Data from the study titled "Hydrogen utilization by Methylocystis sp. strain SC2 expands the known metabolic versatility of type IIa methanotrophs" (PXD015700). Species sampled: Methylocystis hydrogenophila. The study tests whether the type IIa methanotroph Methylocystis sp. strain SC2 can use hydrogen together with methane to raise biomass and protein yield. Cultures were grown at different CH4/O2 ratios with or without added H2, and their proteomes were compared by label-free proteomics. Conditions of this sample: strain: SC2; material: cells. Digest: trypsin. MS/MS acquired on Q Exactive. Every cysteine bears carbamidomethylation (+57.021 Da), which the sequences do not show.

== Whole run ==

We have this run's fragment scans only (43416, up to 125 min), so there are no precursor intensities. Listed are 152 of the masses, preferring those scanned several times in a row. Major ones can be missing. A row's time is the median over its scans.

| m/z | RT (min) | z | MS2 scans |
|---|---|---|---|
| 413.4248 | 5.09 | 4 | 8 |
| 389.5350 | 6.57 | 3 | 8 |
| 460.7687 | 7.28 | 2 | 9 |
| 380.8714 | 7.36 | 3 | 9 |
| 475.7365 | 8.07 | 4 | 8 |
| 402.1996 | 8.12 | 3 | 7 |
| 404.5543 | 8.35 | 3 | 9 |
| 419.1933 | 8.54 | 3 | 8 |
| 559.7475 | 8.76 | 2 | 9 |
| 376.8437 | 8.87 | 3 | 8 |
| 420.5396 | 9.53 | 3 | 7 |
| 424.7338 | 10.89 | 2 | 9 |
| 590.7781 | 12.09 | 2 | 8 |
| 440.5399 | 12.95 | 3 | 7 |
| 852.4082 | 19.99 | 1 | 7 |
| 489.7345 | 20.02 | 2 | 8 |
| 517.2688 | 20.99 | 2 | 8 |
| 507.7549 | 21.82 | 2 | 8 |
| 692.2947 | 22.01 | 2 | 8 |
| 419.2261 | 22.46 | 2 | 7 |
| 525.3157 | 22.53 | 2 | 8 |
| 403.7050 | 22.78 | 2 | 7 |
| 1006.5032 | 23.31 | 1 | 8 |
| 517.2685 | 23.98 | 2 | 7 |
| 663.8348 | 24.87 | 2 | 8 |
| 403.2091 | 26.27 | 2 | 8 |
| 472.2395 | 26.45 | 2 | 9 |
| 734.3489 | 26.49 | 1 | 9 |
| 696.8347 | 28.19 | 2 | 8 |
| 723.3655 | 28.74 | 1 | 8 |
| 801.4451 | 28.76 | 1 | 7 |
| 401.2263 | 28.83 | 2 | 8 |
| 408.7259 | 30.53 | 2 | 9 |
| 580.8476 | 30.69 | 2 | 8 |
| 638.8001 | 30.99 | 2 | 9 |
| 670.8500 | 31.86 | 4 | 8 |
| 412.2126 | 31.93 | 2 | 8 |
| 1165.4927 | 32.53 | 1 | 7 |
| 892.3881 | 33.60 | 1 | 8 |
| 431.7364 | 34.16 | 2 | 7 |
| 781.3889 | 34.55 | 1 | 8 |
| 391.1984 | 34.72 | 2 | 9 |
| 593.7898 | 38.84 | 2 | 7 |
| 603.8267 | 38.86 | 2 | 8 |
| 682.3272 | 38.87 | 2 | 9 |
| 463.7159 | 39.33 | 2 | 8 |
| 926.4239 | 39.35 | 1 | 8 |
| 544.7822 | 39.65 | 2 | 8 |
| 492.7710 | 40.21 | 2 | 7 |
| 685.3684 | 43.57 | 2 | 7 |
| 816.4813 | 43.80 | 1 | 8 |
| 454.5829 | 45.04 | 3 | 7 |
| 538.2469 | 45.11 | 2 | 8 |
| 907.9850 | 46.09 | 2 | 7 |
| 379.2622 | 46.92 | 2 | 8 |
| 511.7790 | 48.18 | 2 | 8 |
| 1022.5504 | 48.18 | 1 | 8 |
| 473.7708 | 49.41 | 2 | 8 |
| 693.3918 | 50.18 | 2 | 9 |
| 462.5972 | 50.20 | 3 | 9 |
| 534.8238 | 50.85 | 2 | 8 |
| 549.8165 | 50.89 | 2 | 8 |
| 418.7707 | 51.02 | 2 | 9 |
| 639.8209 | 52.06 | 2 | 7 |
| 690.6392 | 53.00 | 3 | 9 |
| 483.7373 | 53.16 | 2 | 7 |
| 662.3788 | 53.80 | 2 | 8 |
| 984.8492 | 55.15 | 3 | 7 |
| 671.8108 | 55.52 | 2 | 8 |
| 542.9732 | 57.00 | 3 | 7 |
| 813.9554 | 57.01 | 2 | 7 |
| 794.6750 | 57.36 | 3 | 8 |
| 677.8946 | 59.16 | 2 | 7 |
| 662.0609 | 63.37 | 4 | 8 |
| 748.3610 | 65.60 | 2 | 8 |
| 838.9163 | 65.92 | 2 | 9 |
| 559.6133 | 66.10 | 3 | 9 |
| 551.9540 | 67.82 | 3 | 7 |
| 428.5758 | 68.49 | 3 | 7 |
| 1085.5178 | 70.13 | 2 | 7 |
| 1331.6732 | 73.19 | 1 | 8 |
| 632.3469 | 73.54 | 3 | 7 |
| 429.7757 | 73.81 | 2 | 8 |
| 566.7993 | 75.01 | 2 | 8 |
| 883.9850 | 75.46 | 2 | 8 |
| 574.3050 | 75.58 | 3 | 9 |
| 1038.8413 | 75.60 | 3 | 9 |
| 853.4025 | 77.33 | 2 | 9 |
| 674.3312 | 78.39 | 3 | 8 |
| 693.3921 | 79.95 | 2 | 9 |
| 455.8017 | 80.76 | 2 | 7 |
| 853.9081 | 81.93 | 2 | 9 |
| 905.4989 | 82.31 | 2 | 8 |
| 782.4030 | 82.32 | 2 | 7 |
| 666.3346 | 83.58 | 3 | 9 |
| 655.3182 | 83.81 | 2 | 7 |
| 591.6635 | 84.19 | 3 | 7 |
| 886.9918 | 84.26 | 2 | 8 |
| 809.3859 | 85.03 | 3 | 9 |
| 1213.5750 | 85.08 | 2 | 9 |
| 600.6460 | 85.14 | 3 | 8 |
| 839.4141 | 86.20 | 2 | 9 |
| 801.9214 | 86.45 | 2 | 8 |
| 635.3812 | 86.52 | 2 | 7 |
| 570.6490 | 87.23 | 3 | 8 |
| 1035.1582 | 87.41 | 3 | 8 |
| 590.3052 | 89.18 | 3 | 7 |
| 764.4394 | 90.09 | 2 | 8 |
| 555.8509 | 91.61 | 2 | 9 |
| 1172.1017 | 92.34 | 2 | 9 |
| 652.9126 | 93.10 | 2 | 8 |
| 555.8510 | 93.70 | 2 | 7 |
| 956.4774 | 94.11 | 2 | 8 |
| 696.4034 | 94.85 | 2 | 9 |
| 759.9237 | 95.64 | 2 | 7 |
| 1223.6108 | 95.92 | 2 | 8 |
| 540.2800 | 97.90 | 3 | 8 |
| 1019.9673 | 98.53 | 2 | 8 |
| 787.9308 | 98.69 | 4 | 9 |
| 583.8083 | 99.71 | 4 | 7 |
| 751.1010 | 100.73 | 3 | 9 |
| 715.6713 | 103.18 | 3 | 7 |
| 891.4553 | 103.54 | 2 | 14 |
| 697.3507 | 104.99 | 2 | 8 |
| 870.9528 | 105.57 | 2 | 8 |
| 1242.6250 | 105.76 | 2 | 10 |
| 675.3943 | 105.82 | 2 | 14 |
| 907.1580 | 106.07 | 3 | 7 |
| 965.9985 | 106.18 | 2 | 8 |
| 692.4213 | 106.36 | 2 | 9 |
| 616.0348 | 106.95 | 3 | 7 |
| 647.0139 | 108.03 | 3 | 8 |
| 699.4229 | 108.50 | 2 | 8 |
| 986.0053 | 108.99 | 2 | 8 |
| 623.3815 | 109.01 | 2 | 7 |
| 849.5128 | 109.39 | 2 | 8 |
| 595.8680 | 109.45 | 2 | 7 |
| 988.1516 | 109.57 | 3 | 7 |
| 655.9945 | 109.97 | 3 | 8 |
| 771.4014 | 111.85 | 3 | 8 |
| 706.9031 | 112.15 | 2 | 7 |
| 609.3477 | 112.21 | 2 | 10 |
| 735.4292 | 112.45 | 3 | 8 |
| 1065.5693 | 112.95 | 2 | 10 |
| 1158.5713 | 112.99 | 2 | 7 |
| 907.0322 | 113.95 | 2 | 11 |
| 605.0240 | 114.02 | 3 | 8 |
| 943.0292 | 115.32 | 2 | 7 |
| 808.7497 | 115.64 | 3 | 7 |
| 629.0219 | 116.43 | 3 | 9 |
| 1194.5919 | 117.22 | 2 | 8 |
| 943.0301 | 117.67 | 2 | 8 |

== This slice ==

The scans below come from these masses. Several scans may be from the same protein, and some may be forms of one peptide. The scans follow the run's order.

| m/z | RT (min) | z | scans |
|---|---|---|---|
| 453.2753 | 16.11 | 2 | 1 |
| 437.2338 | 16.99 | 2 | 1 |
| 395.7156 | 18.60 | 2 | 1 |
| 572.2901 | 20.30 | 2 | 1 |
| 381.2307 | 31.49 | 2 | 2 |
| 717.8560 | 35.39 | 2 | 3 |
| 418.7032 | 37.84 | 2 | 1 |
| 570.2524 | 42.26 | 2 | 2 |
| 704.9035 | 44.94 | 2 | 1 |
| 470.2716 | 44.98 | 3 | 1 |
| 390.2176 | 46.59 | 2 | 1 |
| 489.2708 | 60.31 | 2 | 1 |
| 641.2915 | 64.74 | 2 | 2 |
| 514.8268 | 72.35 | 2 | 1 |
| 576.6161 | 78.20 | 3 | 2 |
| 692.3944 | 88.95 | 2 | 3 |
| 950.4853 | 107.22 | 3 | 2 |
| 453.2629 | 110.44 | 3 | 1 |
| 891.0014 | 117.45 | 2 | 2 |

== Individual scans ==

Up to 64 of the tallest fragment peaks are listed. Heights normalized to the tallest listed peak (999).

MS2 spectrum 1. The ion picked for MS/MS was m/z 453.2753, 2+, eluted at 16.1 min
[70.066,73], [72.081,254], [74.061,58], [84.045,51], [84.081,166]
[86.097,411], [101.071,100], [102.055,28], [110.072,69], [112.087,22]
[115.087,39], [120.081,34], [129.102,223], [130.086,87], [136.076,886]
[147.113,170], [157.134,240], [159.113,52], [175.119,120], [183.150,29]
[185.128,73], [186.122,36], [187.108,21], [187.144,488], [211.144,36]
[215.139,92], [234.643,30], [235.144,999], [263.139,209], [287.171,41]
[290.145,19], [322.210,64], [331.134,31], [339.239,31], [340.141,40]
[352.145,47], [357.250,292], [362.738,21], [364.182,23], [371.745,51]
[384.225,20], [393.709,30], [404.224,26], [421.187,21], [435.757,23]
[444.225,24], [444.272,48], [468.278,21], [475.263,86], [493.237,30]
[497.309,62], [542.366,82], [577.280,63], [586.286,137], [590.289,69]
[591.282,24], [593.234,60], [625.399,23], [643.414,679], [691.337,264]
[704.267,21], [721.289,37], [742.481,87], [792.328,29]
Proposed sequence: YVTGKPIK
How sure: 0.98
Close rivals: nothing close
Labelled peaks: 147.11: y1, 357.25: y3, 542.37: y5, 643.41: y6, 322.21: y6++, 742.48: y7, 371.75: y7++, 263.14: b2, 364.18: b3, 129.10: y1-H2O, 130.09: y1-NH3, 339.24: y3-H2O, 625.40: y6-H2O, 362.74: y7-H2O++, 235.14: a2, 444.27: prec-H2O++, 183.15: int. PI-CO, 186.12: int. GK, 211.14: int. PI, 287.17: int. TGK, 384.23: int. TGKP, 70.07: P immonium, 72.08: V immonium, 74.06: T immonium, 84.08: K-NH3 immonium, 86.10: L/I immonium, 136.08: Y immonium

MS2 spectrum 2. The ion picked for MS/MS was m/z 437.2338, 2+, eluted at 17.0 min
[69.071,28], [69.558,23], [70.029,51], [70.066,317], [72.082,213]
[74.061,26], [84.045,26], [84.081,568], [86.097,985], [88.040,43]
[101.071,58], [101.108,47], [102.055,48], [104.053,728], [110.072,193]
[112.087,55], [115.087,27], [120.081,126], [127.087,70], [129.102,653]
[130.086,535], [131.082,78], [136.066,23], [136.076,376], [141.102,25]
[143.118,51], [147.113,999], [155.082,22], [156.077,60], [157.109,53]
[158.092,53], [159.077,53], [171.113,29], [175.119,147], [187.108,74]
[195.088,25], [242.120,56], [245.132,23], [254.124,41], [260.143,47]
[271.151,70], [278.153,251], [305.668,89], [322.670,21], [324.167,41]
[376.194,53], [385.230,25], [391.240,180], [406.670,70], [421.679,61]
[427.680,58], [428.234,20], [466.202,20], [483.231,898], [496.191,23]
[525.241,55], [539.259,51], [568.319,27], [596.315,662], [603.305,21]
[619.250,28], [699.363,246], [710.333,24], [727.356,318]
Proposed sequence: RNPDLMK
How sure: 0.95
Close rivals: nothing close
Labelled peaks: 147.11: y1, 278.15: y2, 391.24: y3, 271.15: b2, 483.23: b4, 242.12: b4++, 596.32: b5, 727.36: b6, 129.10: y1-H2O, 130.09: y1-NH3, 260.14: y2-H2O, 254.12: b2-NH3, 466.20: b4-NH3, 710.33: b6-NH3, 568.32: a5, 699.36: a6, 428.23: prec-H2O++, 245.13: int. LM, 70.07: P immonium, 84.08: K-NH3 immonium, 86.10: L/I immonium, 88.04: D immonium, 101.11: K immonium, 104.05: M immonium, 112.09: R-NH3 immonium

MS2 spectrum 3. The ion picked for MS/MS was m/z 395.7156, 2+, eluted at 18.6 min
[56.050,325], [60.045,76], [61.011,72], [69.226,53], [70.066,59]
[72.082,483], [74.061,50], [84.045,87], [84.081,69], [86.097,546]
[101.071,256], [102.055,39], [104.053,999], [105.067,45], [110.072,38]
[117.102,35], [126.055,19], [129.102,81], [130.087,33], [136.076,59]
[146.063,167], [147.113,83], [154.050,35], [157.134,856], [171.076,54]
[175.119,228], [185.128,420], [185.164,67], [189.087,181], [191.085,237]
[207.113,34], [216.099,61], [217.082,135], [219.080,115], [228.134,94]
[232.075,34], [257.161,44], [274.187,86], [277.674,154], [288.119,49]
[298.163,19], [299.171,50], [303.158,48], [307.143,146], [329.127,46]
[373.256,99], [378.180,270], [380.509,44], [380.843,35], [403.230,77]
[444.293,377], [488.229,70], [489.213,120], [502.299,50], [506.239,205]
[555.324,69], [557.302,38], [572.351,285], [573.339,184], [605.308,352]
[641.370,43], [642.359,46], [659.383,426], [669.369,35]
Proposed sequence: MSQAVVR
How sure: 0.99
Close rivals: nothing close
Labelled peaks: 175.12: y1, 274.19: y2, 373.26: y3, 444.29: y4, 572.35: y5, 659.38: y6, 219.08: b2, 257.16: y2-NH3, 555.32: y5-NH3, 641.37: y6-H2O, 642.36: y6-NH3, 329.13: b3-H2O, 191.09: a2, 299.17: int. QAV, 60.05: S immonium, 72.08: V immonium, 84.05: Q-NH3 immonium, 101.07: Q immonium, 104.05: M immonium

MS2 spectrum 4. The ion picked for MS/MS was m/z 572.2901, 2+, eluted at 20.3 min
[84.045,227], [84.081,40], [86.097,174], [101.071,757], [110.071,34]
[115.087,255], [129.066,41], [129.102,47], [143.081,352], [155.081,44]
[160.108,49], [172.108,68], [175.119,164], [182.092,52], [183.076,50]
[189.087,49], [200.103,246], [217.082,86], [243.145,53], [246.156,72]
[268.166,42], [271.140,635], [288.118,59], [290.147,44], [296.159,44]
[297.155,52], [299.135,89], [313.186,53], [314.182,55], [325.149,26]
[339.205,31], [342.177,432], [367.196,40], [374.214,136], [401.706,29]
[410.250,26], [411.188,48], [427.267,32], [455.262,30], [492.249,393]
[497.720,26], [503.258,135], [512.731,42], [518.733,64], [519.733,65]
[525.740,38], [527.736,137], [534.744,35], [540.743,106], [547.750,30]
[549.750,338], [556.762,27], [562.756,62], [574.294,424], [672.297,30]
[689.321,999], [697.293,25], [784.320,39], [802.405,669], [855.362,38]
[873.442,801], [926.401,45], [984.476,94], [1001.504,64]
Proposed sequence: AAQAIDAEQAR
How sure: 0.99
Close rivals: nothing close
Labelled peaks: 175.12: y1, 246.16: y2, 374.21: y3, 503.26: y4, 574.29: y5, 689.32: y6, 802.41: y7, 401.71: y7++, 873.44: y8, 1001.50: y9, 143.08: b2, 271.14: b3, 342.18: b4, 455.26: b5, 672.30: y6-NH3, 984.48: y9-NH3, 492.25: y9-H2O++, 325.15: b4-NH3, 115.09: a2, 243.15: a3, 314.18: a4, 427.27: a5, 172.11: int. AQ-CO, 200.10: int. AQ, 313.19: int. QAI, 84.05: E-H2O immonium, 86.10: L/I immonium, 101.07: Q immonium

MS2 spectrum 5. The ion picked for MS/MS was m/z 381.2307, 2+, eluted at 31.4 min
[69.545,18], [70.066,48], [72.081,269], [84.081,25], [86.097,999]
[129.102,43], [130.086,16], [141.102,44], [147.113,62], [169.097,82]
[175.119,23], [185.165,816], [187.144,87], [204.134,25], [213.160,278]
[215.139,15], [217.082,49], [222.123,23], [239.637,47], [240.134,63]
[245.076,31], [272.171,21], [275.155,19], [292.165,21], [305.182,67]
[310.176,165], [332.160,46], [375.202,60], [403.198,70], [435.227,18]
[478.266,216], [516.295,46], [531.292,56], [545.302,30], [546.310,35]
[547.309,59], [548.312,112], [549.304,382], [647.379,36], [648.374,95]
Proposed sequence: LVAPAYK
How sure: 0.98
Close rivals: nothing close
Labelled peaks: 147.11: y1, 310.18: y2, 478.27: y4, 239.64: y4++, 549.30: y5, 275.16: y5++, 648.37: y6, 213.16: b2, 129.10: y1-H2O, 130.09: y1-NH3, 292.17: y2-H2O, 185.17: a2, 141.10: int. AP-CO, 169.10: int. AP, 240.13: int. APA, 332.16: int. PAY, 403.20: int. APAY, 70.07: P immonium, 72.08: V immonium, 84.08: K-NH3 immonium, 86.10: L/I immonium

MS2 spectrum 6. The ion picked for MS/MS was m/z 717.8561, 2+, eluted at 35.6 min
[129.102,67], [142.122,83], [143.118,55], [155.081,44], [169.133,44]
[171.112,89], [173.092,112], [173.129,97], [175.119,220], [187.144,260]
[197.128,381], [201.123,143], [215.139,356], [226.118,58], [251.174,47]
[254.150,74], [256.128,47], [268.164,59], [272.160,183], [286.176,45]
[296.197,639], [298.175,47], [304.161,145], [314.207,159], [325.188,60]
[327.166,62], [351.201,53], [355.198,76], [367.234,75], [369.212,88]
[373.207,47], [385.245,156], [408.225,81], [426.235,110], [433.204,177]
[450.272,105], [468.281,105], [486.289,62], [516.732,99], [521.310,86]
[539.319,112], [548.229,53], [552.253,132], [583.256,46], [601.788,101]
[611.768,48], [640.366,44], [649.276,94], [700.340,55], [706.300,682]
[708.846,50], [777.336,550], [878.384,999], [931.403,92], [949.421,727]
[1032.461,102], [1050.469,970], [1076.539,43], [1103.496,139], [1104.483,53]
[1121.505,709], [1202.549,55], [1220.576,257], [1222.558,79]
Proposed sequence: none found

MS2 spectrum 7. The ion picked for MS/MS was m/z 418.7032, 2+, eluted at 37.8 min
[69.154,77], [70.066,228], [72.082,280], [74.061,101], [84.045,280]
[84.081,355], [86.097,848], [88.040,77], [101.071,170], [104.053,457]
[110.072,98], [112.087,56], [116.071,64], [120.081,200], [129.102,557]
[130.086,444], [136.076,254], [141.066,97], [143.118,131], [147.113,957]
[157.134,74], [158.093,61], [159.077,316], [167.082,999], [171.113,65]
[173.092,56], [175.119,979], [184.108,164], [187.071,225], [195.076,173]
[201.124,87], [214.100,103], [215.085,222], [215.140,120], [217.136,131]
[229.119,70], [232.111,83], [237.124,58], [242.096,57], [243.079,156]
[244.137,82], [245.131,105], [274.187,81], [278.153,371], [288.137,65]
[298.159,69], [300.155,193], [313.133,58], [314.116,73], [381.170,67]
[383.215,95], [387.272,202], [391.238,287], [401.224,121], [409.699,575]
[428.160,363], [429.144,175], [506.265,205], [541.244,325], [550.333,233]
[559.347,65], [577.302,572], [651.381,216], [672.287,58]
Proposed sequence: QMADLMK
How sure: 0.99
Close rivals: nothing close
Labelled peaks: 147.11: y1, 278.15: y2, 391.24: y3, 506.27: y4, 577.30: y5, 129.10: y1-H2O, 130.09: y1-NH3, 242.10: b2-H2O, 243.08: b2-NH3, 313.13: b3-H2O, 314.12: b3-NH3, 428.16: b4-H2O, 429.14: b4-NH3, 541.24: b5-H2O, 672.29: b6-H2O, 101.07: a1, 232.11: a2, 409.70: prec-H2O++, 159.08: int. AD-CO, 187.07: int. AD, 201.12: int. DL-CO, 217.14: int. LM-CO, 229.12: int. DL, 245.13: int. LM, 300.16: int. ADL, 84.05: Q-NH3 immonium, 84.08: K-NH3 immonium, 86.10: L/I immonium, 88.04: D immonium, 104.05: M immonium

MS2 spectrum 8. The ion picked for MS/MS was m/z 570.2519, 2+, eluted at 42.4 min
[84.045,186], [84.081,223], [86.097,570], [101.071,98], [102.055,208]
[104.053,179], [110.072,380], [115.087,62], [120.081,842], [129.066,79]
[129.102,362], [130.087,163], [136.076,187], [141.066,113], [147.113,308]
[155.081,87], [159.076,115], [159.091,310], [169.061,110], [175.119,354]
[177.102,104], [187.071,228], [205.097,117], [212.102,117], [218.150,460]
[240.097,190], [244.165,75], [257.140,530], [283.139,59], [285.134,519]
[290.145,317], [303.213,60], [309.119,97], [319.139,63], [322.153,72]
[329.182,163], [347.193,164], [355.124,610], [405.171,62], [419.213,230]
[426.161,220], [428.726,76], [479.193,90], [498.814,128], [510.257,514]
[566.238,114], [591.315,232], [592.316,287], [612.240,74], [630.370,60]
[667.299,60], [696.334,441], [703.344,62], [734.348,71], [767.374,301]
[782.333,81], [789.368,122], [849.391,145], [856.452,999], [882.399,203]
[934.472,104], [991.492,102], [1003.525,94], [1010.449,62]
Proposed sequence: unidentified

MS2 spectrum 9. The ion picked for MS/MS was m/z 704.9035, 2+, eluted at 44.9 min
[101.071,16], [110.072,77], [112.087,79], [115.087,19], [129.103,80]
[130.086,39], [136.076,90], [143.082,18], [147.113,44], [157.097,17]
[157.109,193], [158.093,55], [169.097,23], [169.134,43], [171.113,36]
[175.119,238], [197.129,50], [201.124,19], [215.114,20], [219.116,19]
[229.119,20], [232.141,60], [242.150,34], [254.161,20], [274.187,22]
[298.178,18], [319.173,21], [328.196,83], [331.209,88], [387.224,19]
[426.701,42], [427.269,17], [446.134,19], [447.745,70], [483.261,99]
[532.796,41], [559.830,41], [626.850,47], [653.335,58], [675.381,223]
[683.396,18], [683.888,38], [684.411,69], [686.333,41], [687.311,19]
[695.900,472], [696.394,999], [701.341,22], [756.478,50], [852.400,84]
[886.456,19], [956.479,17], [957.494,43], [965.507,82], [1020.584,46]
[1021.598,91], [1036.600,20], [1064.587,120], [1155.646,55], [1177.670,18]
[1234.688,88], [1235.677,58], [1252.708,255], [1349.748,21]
Proposed sequence: RPAAQEQLAVLGR
How sure: 0.99
Close rivals: nothing close
Labelled peaks: 175.12: y1, 232.14: y2, 756.48: y7, 1155.65: y11, 1252.71: y12, 626.85: y12++, 254.16: b2, 653.34: b6, 447.75: b8++, 965.51: b9, 483.26: b9++, 1064.59: b10, 532.80: b10++, 1177.67: b11, 1234.69: b12, 157.11: y1-H2O, 158.09: y1-NH3, 215.11: y2-NH3, 328.20: y3-NH3, 427.27: y4-NH3, 1235.68: y12-NH3, 695.90: prec-H2O++, 696.39: prec-NH3++, 115.09: int. AA-CO, 143.08: int. AA, 169.10: int. PA, 171.11: int. AV, 242.15: int. QL, 101.07: Q immonium, 112.09: R-NH3 immonium

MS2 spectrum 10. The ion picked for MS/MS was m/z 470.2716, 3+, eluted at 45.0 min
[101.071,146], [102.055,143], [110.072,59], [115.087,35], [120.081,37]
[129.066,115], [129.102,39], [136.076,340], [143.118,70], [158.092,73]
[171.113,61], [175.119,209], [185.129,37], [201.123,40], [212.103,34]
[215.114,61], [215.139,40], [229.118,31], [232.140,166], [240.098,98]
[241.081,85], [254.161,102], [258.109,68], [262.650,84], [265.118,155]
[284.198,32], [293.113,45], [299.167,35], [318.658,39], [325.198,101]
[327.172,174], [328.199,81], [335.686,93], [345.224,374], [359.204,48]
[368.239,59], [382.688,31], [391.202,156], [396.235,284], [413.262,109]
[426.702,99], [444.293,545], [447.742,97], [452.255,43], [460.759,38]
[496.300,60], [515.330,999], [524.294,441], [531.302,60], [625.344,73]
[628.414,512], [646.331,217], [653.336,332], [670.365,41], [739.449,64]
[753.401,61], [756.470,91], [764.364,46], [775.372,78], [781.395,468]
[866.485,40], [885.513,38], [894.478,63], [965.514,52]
The same neutral mass as scan 9, in a different charge state and at about the same time. Shared peaks include that scan's b2, b6, b8++, b9, y1, y2 and y7.
Proposed sequence: RPAAQEQLAVLGR
How sure: 0.99
Close rivals: nothing close
Labelled peaks: 175.12: y1, 232.14: y2, 345.22: y3, 444.29: y4, 515.33: y5, 628.41: y6, 756.47: y7, 885.51: y8, 254.16: b2, 325.20: b3, 396.24: b4, 524.29: b5, 262.65: b5++, 653.34: b6, 327.17: b6++, 781.40: b7, 391.20: b7++, 894.48: b8, 447.74: b8++, 965.51: b9, 158.09: y1-NH3, 215.11: y2-NH3, 328.20: y3-NH3, 739.45: y7-NH3, 318.66: b6-NH3++, 764.36: b7-NH3, 382.69: b7-NH3++, 368.24: a4, 496.30: a5, 625.34: a6, 753.40: a7, 866.49: a8, 143.12: int. AV-CO, 171.11: int. AV, 185.13: int. LA, 240.10: int. QE-H2O, 258.11: int. QE, 284.20: int. LAV, 101.07: Q immonium, 102.06: E immonium

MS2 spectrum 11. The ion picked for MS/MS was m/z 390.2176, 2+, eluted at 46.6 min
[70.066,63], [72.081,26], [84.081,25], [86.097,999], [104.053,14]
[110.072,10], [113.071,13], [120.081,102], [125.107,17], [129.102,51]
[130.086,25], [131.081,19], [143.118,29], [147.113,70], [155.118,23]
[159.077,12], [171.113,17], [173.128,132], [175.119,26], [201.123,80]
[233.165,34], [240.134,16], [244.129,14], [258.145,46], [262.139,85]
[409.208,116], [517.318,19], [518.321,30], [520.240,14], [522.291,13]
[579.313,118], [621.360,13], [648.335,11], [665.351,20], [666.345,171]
Proposed sequence: LSGIFDK
How sure: 0.99
Close rivals: nothing close
Labelled peaks: 147.11: y1, 262.14: y2, 409.21: y3, 522.29: y4, 579.31: y5, 666.35: y6, 201.12: b2, 258.15: b3, 129.10: y1-H2O, 130.09: y1-NH3, 244.13: y2-H2O, 648.34: y6-H2O, 240.13: b3-H2O, 173.13: a2, 143.12: int. GI-CO, 171.11: int. GI, 84.08: K-NH3 immonium, 86.10: L/I immonium, 120.08: F immonium

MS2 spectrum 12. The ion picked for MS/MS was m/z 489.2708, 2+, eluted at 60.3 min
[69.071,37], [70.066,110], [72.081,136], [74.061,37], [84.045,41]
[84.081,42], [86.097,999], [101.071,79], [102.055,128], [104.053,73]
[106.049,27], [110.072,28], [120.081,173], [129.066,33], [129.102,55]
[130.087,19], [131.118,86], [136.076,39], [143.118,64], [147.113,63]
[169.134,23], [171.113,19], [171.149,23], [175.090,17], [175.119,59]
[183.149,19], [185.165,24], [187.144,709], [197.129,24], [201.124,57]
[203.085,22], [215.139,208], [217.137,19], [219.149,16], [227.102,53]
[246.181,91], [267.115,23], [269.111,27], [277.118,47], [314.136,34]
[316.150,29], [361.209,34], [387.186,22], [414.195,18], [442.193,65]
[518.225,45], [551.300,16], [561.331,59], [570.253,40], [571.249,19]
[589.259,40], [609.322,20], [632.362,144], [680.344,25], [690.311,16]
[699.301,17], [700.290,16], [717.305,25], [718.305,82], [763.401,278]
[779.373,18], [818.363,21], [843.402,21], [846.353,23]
Proposed sequence: TLMASLDVK
How sure: 0.99
Close rivals: nothing close
Labelled peaks: 147.11: y1, 246.18: y2, 361.21: y3, 632.36: y6, 763.40: y7, 215.14: b2, 129.10: y1-H2O, 130.09: y1-NH3, 197.13: b2-H2O, 74.06: a1, 187.14: a2, 175.09: int. MA-CO, 201.12: int. SL, 203.09: int. MA, 316.15: int. SLD, 387.19: int. ASLD, 72.08: V immonium, 84.08: K-NH3 immonium, 86.10: L/I immonium, 104.05: M immonium

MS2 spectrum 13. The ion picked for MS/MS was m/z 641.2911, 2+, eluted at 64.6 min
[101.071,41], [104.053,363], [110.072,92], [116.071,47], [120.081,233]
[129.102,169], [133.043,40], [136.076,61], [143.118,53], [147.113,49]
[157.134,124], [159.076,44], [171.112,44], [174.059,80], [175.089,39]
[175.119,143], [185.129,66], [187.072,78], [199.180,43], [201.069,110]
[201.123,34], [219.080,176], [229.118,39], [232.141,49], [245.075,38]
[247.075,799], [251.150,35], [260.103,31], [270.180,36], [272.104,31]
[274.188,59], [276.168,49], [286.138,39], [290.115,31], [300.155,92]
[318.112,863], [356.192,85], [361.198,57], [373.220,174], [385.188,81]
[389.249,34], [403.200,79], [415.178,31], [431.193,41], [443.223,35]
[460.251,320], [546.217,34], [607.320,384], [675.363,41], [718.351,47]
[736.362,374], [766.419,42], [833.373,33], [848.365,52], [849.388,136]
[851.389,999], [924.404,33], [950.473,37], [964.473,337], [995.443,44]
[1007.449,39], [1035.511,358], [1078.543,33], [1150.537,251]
Proposed sequence: MDALDEFSPTR
How sure: 0.99
Close rivals: nothing close
Labelled peaks: 175.12: y1, 276.17: y2, 373.22: y3, 460.25: y4, 607.32: y5, 736.36: y6, 851.39: y7, 964.47: y8, 1035.51: y9, 1150.54: y10, 247.08: b2, 318.11: b3, 431.19: b4, 546.22: b5, 356.19: y3-NH3, 443.22: y4-NH3, 718.35: y6-H2O, 833.37: y7-H2O, 219.08: a2, 290.12: a3, 403.20: a4, 157.13: int. AL-CO, 159.08: int. DA-CO, 185.13: int. AL, 187.07: int. DA, 201.12: int. LD-CO, 229.12: int. LD, 245.08: int. DE, 286.14: int. SPT, 300.16: int. DAL, 104.05: M immonium, 120.08: F immonium

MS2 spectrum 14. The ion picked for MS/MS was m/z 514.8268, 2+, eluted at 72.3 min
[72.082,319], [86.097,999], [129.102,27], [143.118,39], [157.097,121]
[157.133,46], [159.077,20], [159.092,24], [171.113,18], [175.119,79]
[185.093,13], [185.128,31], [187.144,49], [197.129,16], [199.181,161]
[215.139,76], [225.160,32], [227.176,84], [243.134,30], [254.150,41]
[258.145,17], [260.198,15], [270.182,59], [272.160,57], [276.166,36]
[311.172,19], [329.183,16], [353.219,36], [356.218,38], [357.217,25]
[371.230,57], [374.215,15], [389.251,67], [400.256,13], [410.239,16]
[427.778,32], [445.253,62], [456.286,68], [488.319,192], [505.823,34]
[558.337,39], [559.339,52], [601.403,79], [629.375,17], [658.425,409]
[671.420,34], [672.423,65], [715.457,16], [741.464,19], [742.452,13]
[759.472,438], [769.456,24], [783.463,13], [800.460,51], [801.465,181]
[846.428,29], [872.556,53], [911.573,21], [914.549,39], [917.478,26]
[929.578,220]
Proposed sequence: VGLTGIVLTR
How sure: 0.99
Close rivals: nothing close
Labelled peaks: 175.12: y1, 276.17: y2, 389.25: y3, 488.32: y4, 601.40: y5, 658.43: y6, 759.47: y7, 872.56: y8, 929.58: y9, 157.10: b2, 270.18: b3, 371.23: b4, 741.46: y7-H2O, 742.45: y7-NH3, 427.78: y8-H2O++, 911.57: y9-H2O, 456.29: y9-H2O++, 353.22: b4-H2O, 410.24: b5-H2O, 129.10: a2, 505.82: prec-H2O++, 143.12: int. GL-CO, 159.08: int. TG, 171.11: int. GL, 187.14: int. LT-CO, 197.13: int. LT-H2O, 215.14: int. LT, 254.15: int. GLT-H2O, 272.16: int. GLT, 329.18: int. GLTG, 72.08: V immonium, 86.10: L/I immonium
Looks chimeric with: ILELLAQAR, 2+, precursor 513.82. Ions: 227.18: b2, 356.22: b3, 374.22: y3, 445.25: y4, 558.34: y5, 671.42: y6, 800.46: y7

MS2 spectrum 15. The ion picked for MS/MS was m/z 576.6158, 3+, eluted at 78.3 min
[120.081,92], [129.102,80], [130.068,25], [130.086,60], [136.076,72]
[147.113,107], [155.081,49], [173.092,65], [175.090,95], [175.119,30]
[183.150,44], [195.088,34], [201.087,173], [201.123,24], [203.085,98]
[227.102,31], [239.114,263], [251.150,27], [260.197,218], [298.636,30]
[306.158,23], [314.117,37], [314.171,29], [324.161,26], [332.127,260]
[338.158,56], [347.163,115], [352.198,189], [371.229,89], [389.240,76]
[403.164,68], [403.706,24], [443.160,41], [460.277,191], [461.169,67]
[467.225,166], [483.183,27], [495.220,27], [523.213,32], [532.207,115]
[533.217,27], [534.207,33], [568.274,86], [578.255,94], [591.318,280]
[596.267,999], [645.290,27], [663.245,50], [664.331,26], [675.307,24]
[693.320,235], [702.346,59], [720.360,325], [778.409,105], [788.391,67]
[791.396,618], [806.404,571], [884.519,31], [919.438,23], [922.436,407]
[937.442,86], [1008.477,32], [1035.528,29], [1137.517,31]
Proposed sequence: THIDEPLMAEMAEIK
How sure: 0.99
Close rivals: nothing close
Labelled peaks: 147.11: y1, 260.20: y2, 389.24: y3, 460.28: y4, 591.32: y5, 720.36: y6, 791.40: y7, 922.44: y8, 1035.53: y9, 239.11: b2, 352.20: b3, 467.23: b4, 596.27: b5, 298.64: b5++, 693.32: b6, 347.16: b6++, 806.40: b7, 403.71: b7++, 937.44: b8, 1008.48: b9, 1137.52: b10, 129.10: y1-H2O, 130.09: y1-NH3, 371.23: y3-H2O, 702.35: y6-H2O, 578.26: b5-H2O, 675.31: b6-H2O, 338.16: b6-H2O++, 788.39: b7-H2O, 919.44: b8-H2O, 568.27: a5, 778.41: a7, 173.09: int. AE-CO, 175.09: int. MA-CO, 201.09: int. AE, 203.09: int. MA, 227.10: int. EP, 251.15: int. HI, 314.12: int. MAE-H2O, 314.17: int. AEI, 332.13: int. MAE, 403.16: int. AEMA, 461.17: int. EMAE, 495.22: int. HIDE

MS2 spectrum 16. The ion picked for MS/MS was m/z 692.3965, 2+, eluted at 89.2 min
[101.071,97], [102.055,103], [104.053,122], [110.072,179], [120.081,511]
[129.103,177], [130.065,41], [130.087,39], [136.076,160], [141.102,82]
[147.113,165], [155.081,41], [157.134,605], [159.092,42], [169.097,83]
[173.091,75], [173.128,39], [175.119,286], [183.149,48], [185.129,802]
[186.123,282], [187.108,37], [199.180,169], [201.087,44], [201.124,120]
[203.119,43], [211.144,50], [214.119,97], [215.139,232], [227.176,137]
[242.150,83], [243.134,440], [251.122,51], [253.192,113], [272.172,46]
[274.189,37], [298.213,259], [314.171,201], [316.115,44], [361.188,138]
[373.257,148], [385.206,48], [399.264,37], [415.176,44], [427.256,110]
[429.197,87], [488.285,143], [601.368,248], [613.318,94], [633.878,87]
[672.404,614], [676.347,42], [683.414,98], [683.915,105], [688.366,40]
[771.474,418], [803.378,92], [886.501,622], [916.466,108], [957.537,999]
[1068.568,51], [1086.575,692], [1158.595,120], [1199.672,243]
Proposed sequence: ALLEADVALDVVR
How sure: 0.99
Close rivals: nothing close
Labelled peaks: 175.12: y1, 274.19: y2, 373.26: y3, 488.29: y4, 601.37: y5, 672.40: y6, 771.47: y7, 886.50: y8, 957.54: y9, 1086.58: y10, 1199.67: y11, 185.13: b2, 298.21: b3, 427.26: b4, 613.32: b6, 1068.57: y10-H2O, 157.13: a2, 173.09: int. EA-CO, 199.18: int. LL-CO, 201.09: int. EA, 215.14: int. LE-CO, 227.18: int. LL, 243.13: int. LE, 314.17: int. LEA, 316.12: int. EAD, 429.20: int. LEAD, 102.06: E immonium

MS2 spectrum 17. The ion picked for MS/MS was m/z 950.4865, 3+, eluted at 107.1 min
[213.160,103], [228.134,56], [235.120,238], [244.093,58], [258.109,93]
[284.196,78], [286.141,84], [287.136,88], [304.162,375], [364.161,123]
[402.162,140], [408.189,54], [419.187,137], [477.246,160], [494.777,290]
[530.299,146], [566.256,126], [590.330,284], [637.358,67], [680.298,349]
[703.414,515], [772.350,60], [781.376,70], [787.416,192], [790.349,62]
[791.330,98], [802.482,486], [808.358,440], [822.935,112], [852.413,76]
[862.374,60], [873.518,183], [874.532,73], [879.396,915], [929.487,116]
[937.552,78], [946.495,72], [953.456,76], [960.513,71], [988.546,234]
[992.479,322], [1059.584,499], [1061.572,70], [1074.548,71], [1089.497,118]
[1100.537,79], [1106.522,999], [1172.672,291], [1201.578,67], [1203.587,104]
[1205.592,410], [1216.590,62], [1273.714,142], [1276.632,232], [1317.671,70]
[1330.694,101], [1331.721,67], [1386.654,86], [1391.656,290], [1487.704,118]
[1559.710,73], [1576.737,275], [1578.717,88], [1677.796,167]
Proposed sequence: PHEILLVADALTGQDAVNLAQNFDER
How sure: 0.99
Close rivals: nothing close
Labelled peaks: 304.16: y2, 419.19: y3, 566.26: y4, 680.30: y5, 808.36: y6, 879.40: y7, 992.48: y8, 1106.52: y9, 1205.59: y10, 1276.63: y11, 1391.66: y12, 1576.74: y14, 1677.80: y15, 235.12: b2, 364.16: b3, 477.25: b4, 590.33: b5, 703.41: b6, 802.48: b7, 873.52: b8, 988.55: b9, 494.78: b9++, 1059.58: b10, 530.30: b10++, 1172.67: b11, 1273.71: b12, 637.36: b12++, 787.42: b15++, 822.94: b16++, 929.49: b18++, 287.14: y2-NH3, 402.16: y3-NH3, 790.35: y6-H2O, 791.33: y6-NH3, 862.37: y7-NH3, 1089.50: y9-NH3, 1559.71: y14-NH3, 213.16: int. LV, 228.13: int. NL, 244.09: int. QD, 258.11: int. ADA, 284.20: int. LVA, 286.14: int. VAD

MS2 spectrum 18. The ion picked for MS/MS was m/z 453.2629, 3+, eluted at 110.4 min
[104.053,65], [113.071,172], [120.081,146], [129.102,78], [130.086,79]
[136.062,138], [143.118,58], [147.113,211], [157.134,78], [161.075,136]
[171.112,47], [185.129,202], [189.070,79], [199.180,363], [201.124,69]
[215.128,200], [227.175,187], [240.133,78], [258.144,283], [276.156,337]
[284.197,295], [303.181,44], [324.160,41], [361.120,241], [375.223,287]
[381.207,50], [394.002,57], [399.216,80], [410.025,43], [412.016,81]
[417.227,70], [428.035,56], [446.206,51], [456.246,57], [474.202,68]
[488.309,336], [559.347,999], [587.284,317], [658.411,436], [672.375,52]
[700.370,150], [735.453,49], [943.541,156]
Proposed sequence: ILGMGDIVALVEK
How sure: 0.99
Close rivals: nothing close
Labelled peaks: 147.11: y1, 276.16: y2, 375.22: y3, 488.31: y4, 559.35: y5, 658.41: y6, 943.54: y9, 227.18: b2, 284.20: b3, 587.28: b6, 700.37: b7, 129.10: y1-H2O, 130.09: y1-NH3, 258.14: y2-H2O, 199.18: a2, 672.38: a7, 143.12: int. LG-CO, 157.13: int. AL-CO, 161.08: int. GM-CO, 171.11: int. LG, 185.13: int. AL, 189.07: int. GM, 361.12: int. GMGD, 104.05: M immonium

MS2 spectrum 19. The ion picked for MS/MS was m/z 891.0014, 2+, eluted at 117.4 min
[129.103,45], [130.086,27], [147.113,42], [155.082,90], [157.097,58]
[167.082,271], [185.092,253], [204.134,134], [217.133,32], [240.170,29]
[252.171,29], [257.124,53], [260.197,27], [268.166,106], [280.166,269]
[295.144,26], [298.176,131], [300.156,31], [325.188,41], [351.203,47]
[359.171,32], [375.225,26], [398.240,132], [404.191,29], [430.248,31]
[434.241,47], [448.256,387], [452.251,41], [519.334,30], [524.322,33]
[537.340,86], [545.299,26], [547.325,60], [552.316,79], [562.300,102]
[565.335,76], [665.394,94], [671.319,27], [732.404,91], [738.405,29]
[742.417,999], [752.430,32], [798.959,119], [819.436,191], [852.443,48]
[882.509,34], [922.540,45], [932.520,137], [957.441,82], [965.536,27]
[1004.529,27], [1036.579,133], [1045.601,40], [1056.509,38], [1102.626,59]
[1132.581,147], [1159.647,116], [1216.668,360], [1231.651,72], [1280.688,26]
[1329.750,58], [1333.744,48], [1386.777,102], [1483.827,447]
Proposed sequence: PSLPGLGGGLLSGLNPFGK
How sure: 0.99
Close rivals: nothing close
Labelled peaks: 147.11: y1, 204.13: y2, 351.20: y3, 448.26: y4, 562.30: y5, 732.40: y7, 819.44: y8, 932.52: y9, 1045.60: y10, 1102.63: y11, 1159.65: y12, 1216.67: y13, 1329.75: y14, 1386.78: y15, 1483.83: y16, 742.42: y16++, 798.96: y17++, 185.09: b2, 298.18: b3, 452.25: b5, 565.34: b6, 1333.74: b15, 129.10: y1-H2O, 130.09: y1-NH3, 430.25: y4-H2O, 167.08: b2-H2O, 280.17: b3-H2O, 434.24: b5-H2O, 547.33: b6-H2O, 157.10: a2, 537.34: a6, 155.08: int. PG, 268.17: int. LPG, 325.19: int. LNP, 359.17: int. NPF

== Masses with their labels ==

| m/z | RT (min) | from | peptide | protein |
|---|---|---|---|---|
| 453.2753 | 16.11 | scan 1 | YVTGKPIK | ffh |
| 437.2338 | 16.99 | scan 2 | RNPDLMK | ffh |
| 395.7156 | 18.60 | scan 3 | MSQAVVR | RidA family protein (A0ABX6EHV2) |
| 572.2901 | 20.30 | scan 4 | AAQAIDAEQAR | ffh |
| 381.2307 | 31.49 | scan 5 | LVAPAYK | RidA family protein (A0ABX6EHV2) |
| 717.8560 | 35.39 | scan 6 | unknown | - |
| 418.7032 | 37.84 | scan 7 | QMADLMK | ffh |
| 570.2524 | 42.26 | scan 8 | unknown | - |
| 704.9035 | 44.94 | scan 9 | RPAAQEQLAVLGR | ffh |
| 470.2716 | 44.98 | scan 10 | RPAAQEQLAVLGR | ffh |
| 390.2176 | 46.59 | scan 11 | LSGIFDK | ffh |
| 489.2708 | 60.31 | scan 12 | TLMASLDVK | ffh |
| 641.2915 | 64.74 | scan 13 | MDALDEFSPTR | ffh |
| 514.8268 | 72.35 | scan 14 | VGLTGIVLTR | ffh |
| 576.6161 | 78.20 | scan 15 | THIDEPLMAEMAEIK | ffh |
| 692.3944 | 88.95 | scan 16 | ALLEADVALDVVR | ffh |
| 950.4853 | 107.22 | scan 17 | PHEILLVADALTGQDAVNLAQNFDER | ffh |
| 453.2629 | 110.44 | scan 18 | ILGMGDIVALVEK | ffh |
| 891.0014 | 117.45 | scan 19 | PSLPGLGGGLLSGLNPFGK | ffh |

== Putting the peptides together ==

- Scans 1, 2, 4, 7, 9, 10, 11, 12, 13, 14, 15, 16, 17, 18 and 19: 14 peptides of Signal recognition particle protein (ffh, A0A3G8M9T3, Methylocystis rosea). These scans cover residues 9-15, 37-49, 132-153, 195-209, 214-249, 264-271, 279-289, 294-317, 389-395, 422-428 and 492-510 of its 512 residues.
- Scans 3 and 5: 2 peptides of RidA family protein (F7D13_08210, A0ABX6EHV2, Methylocystis rosea). These scans cover residues 13-19 and 102-108 of its 117 residues.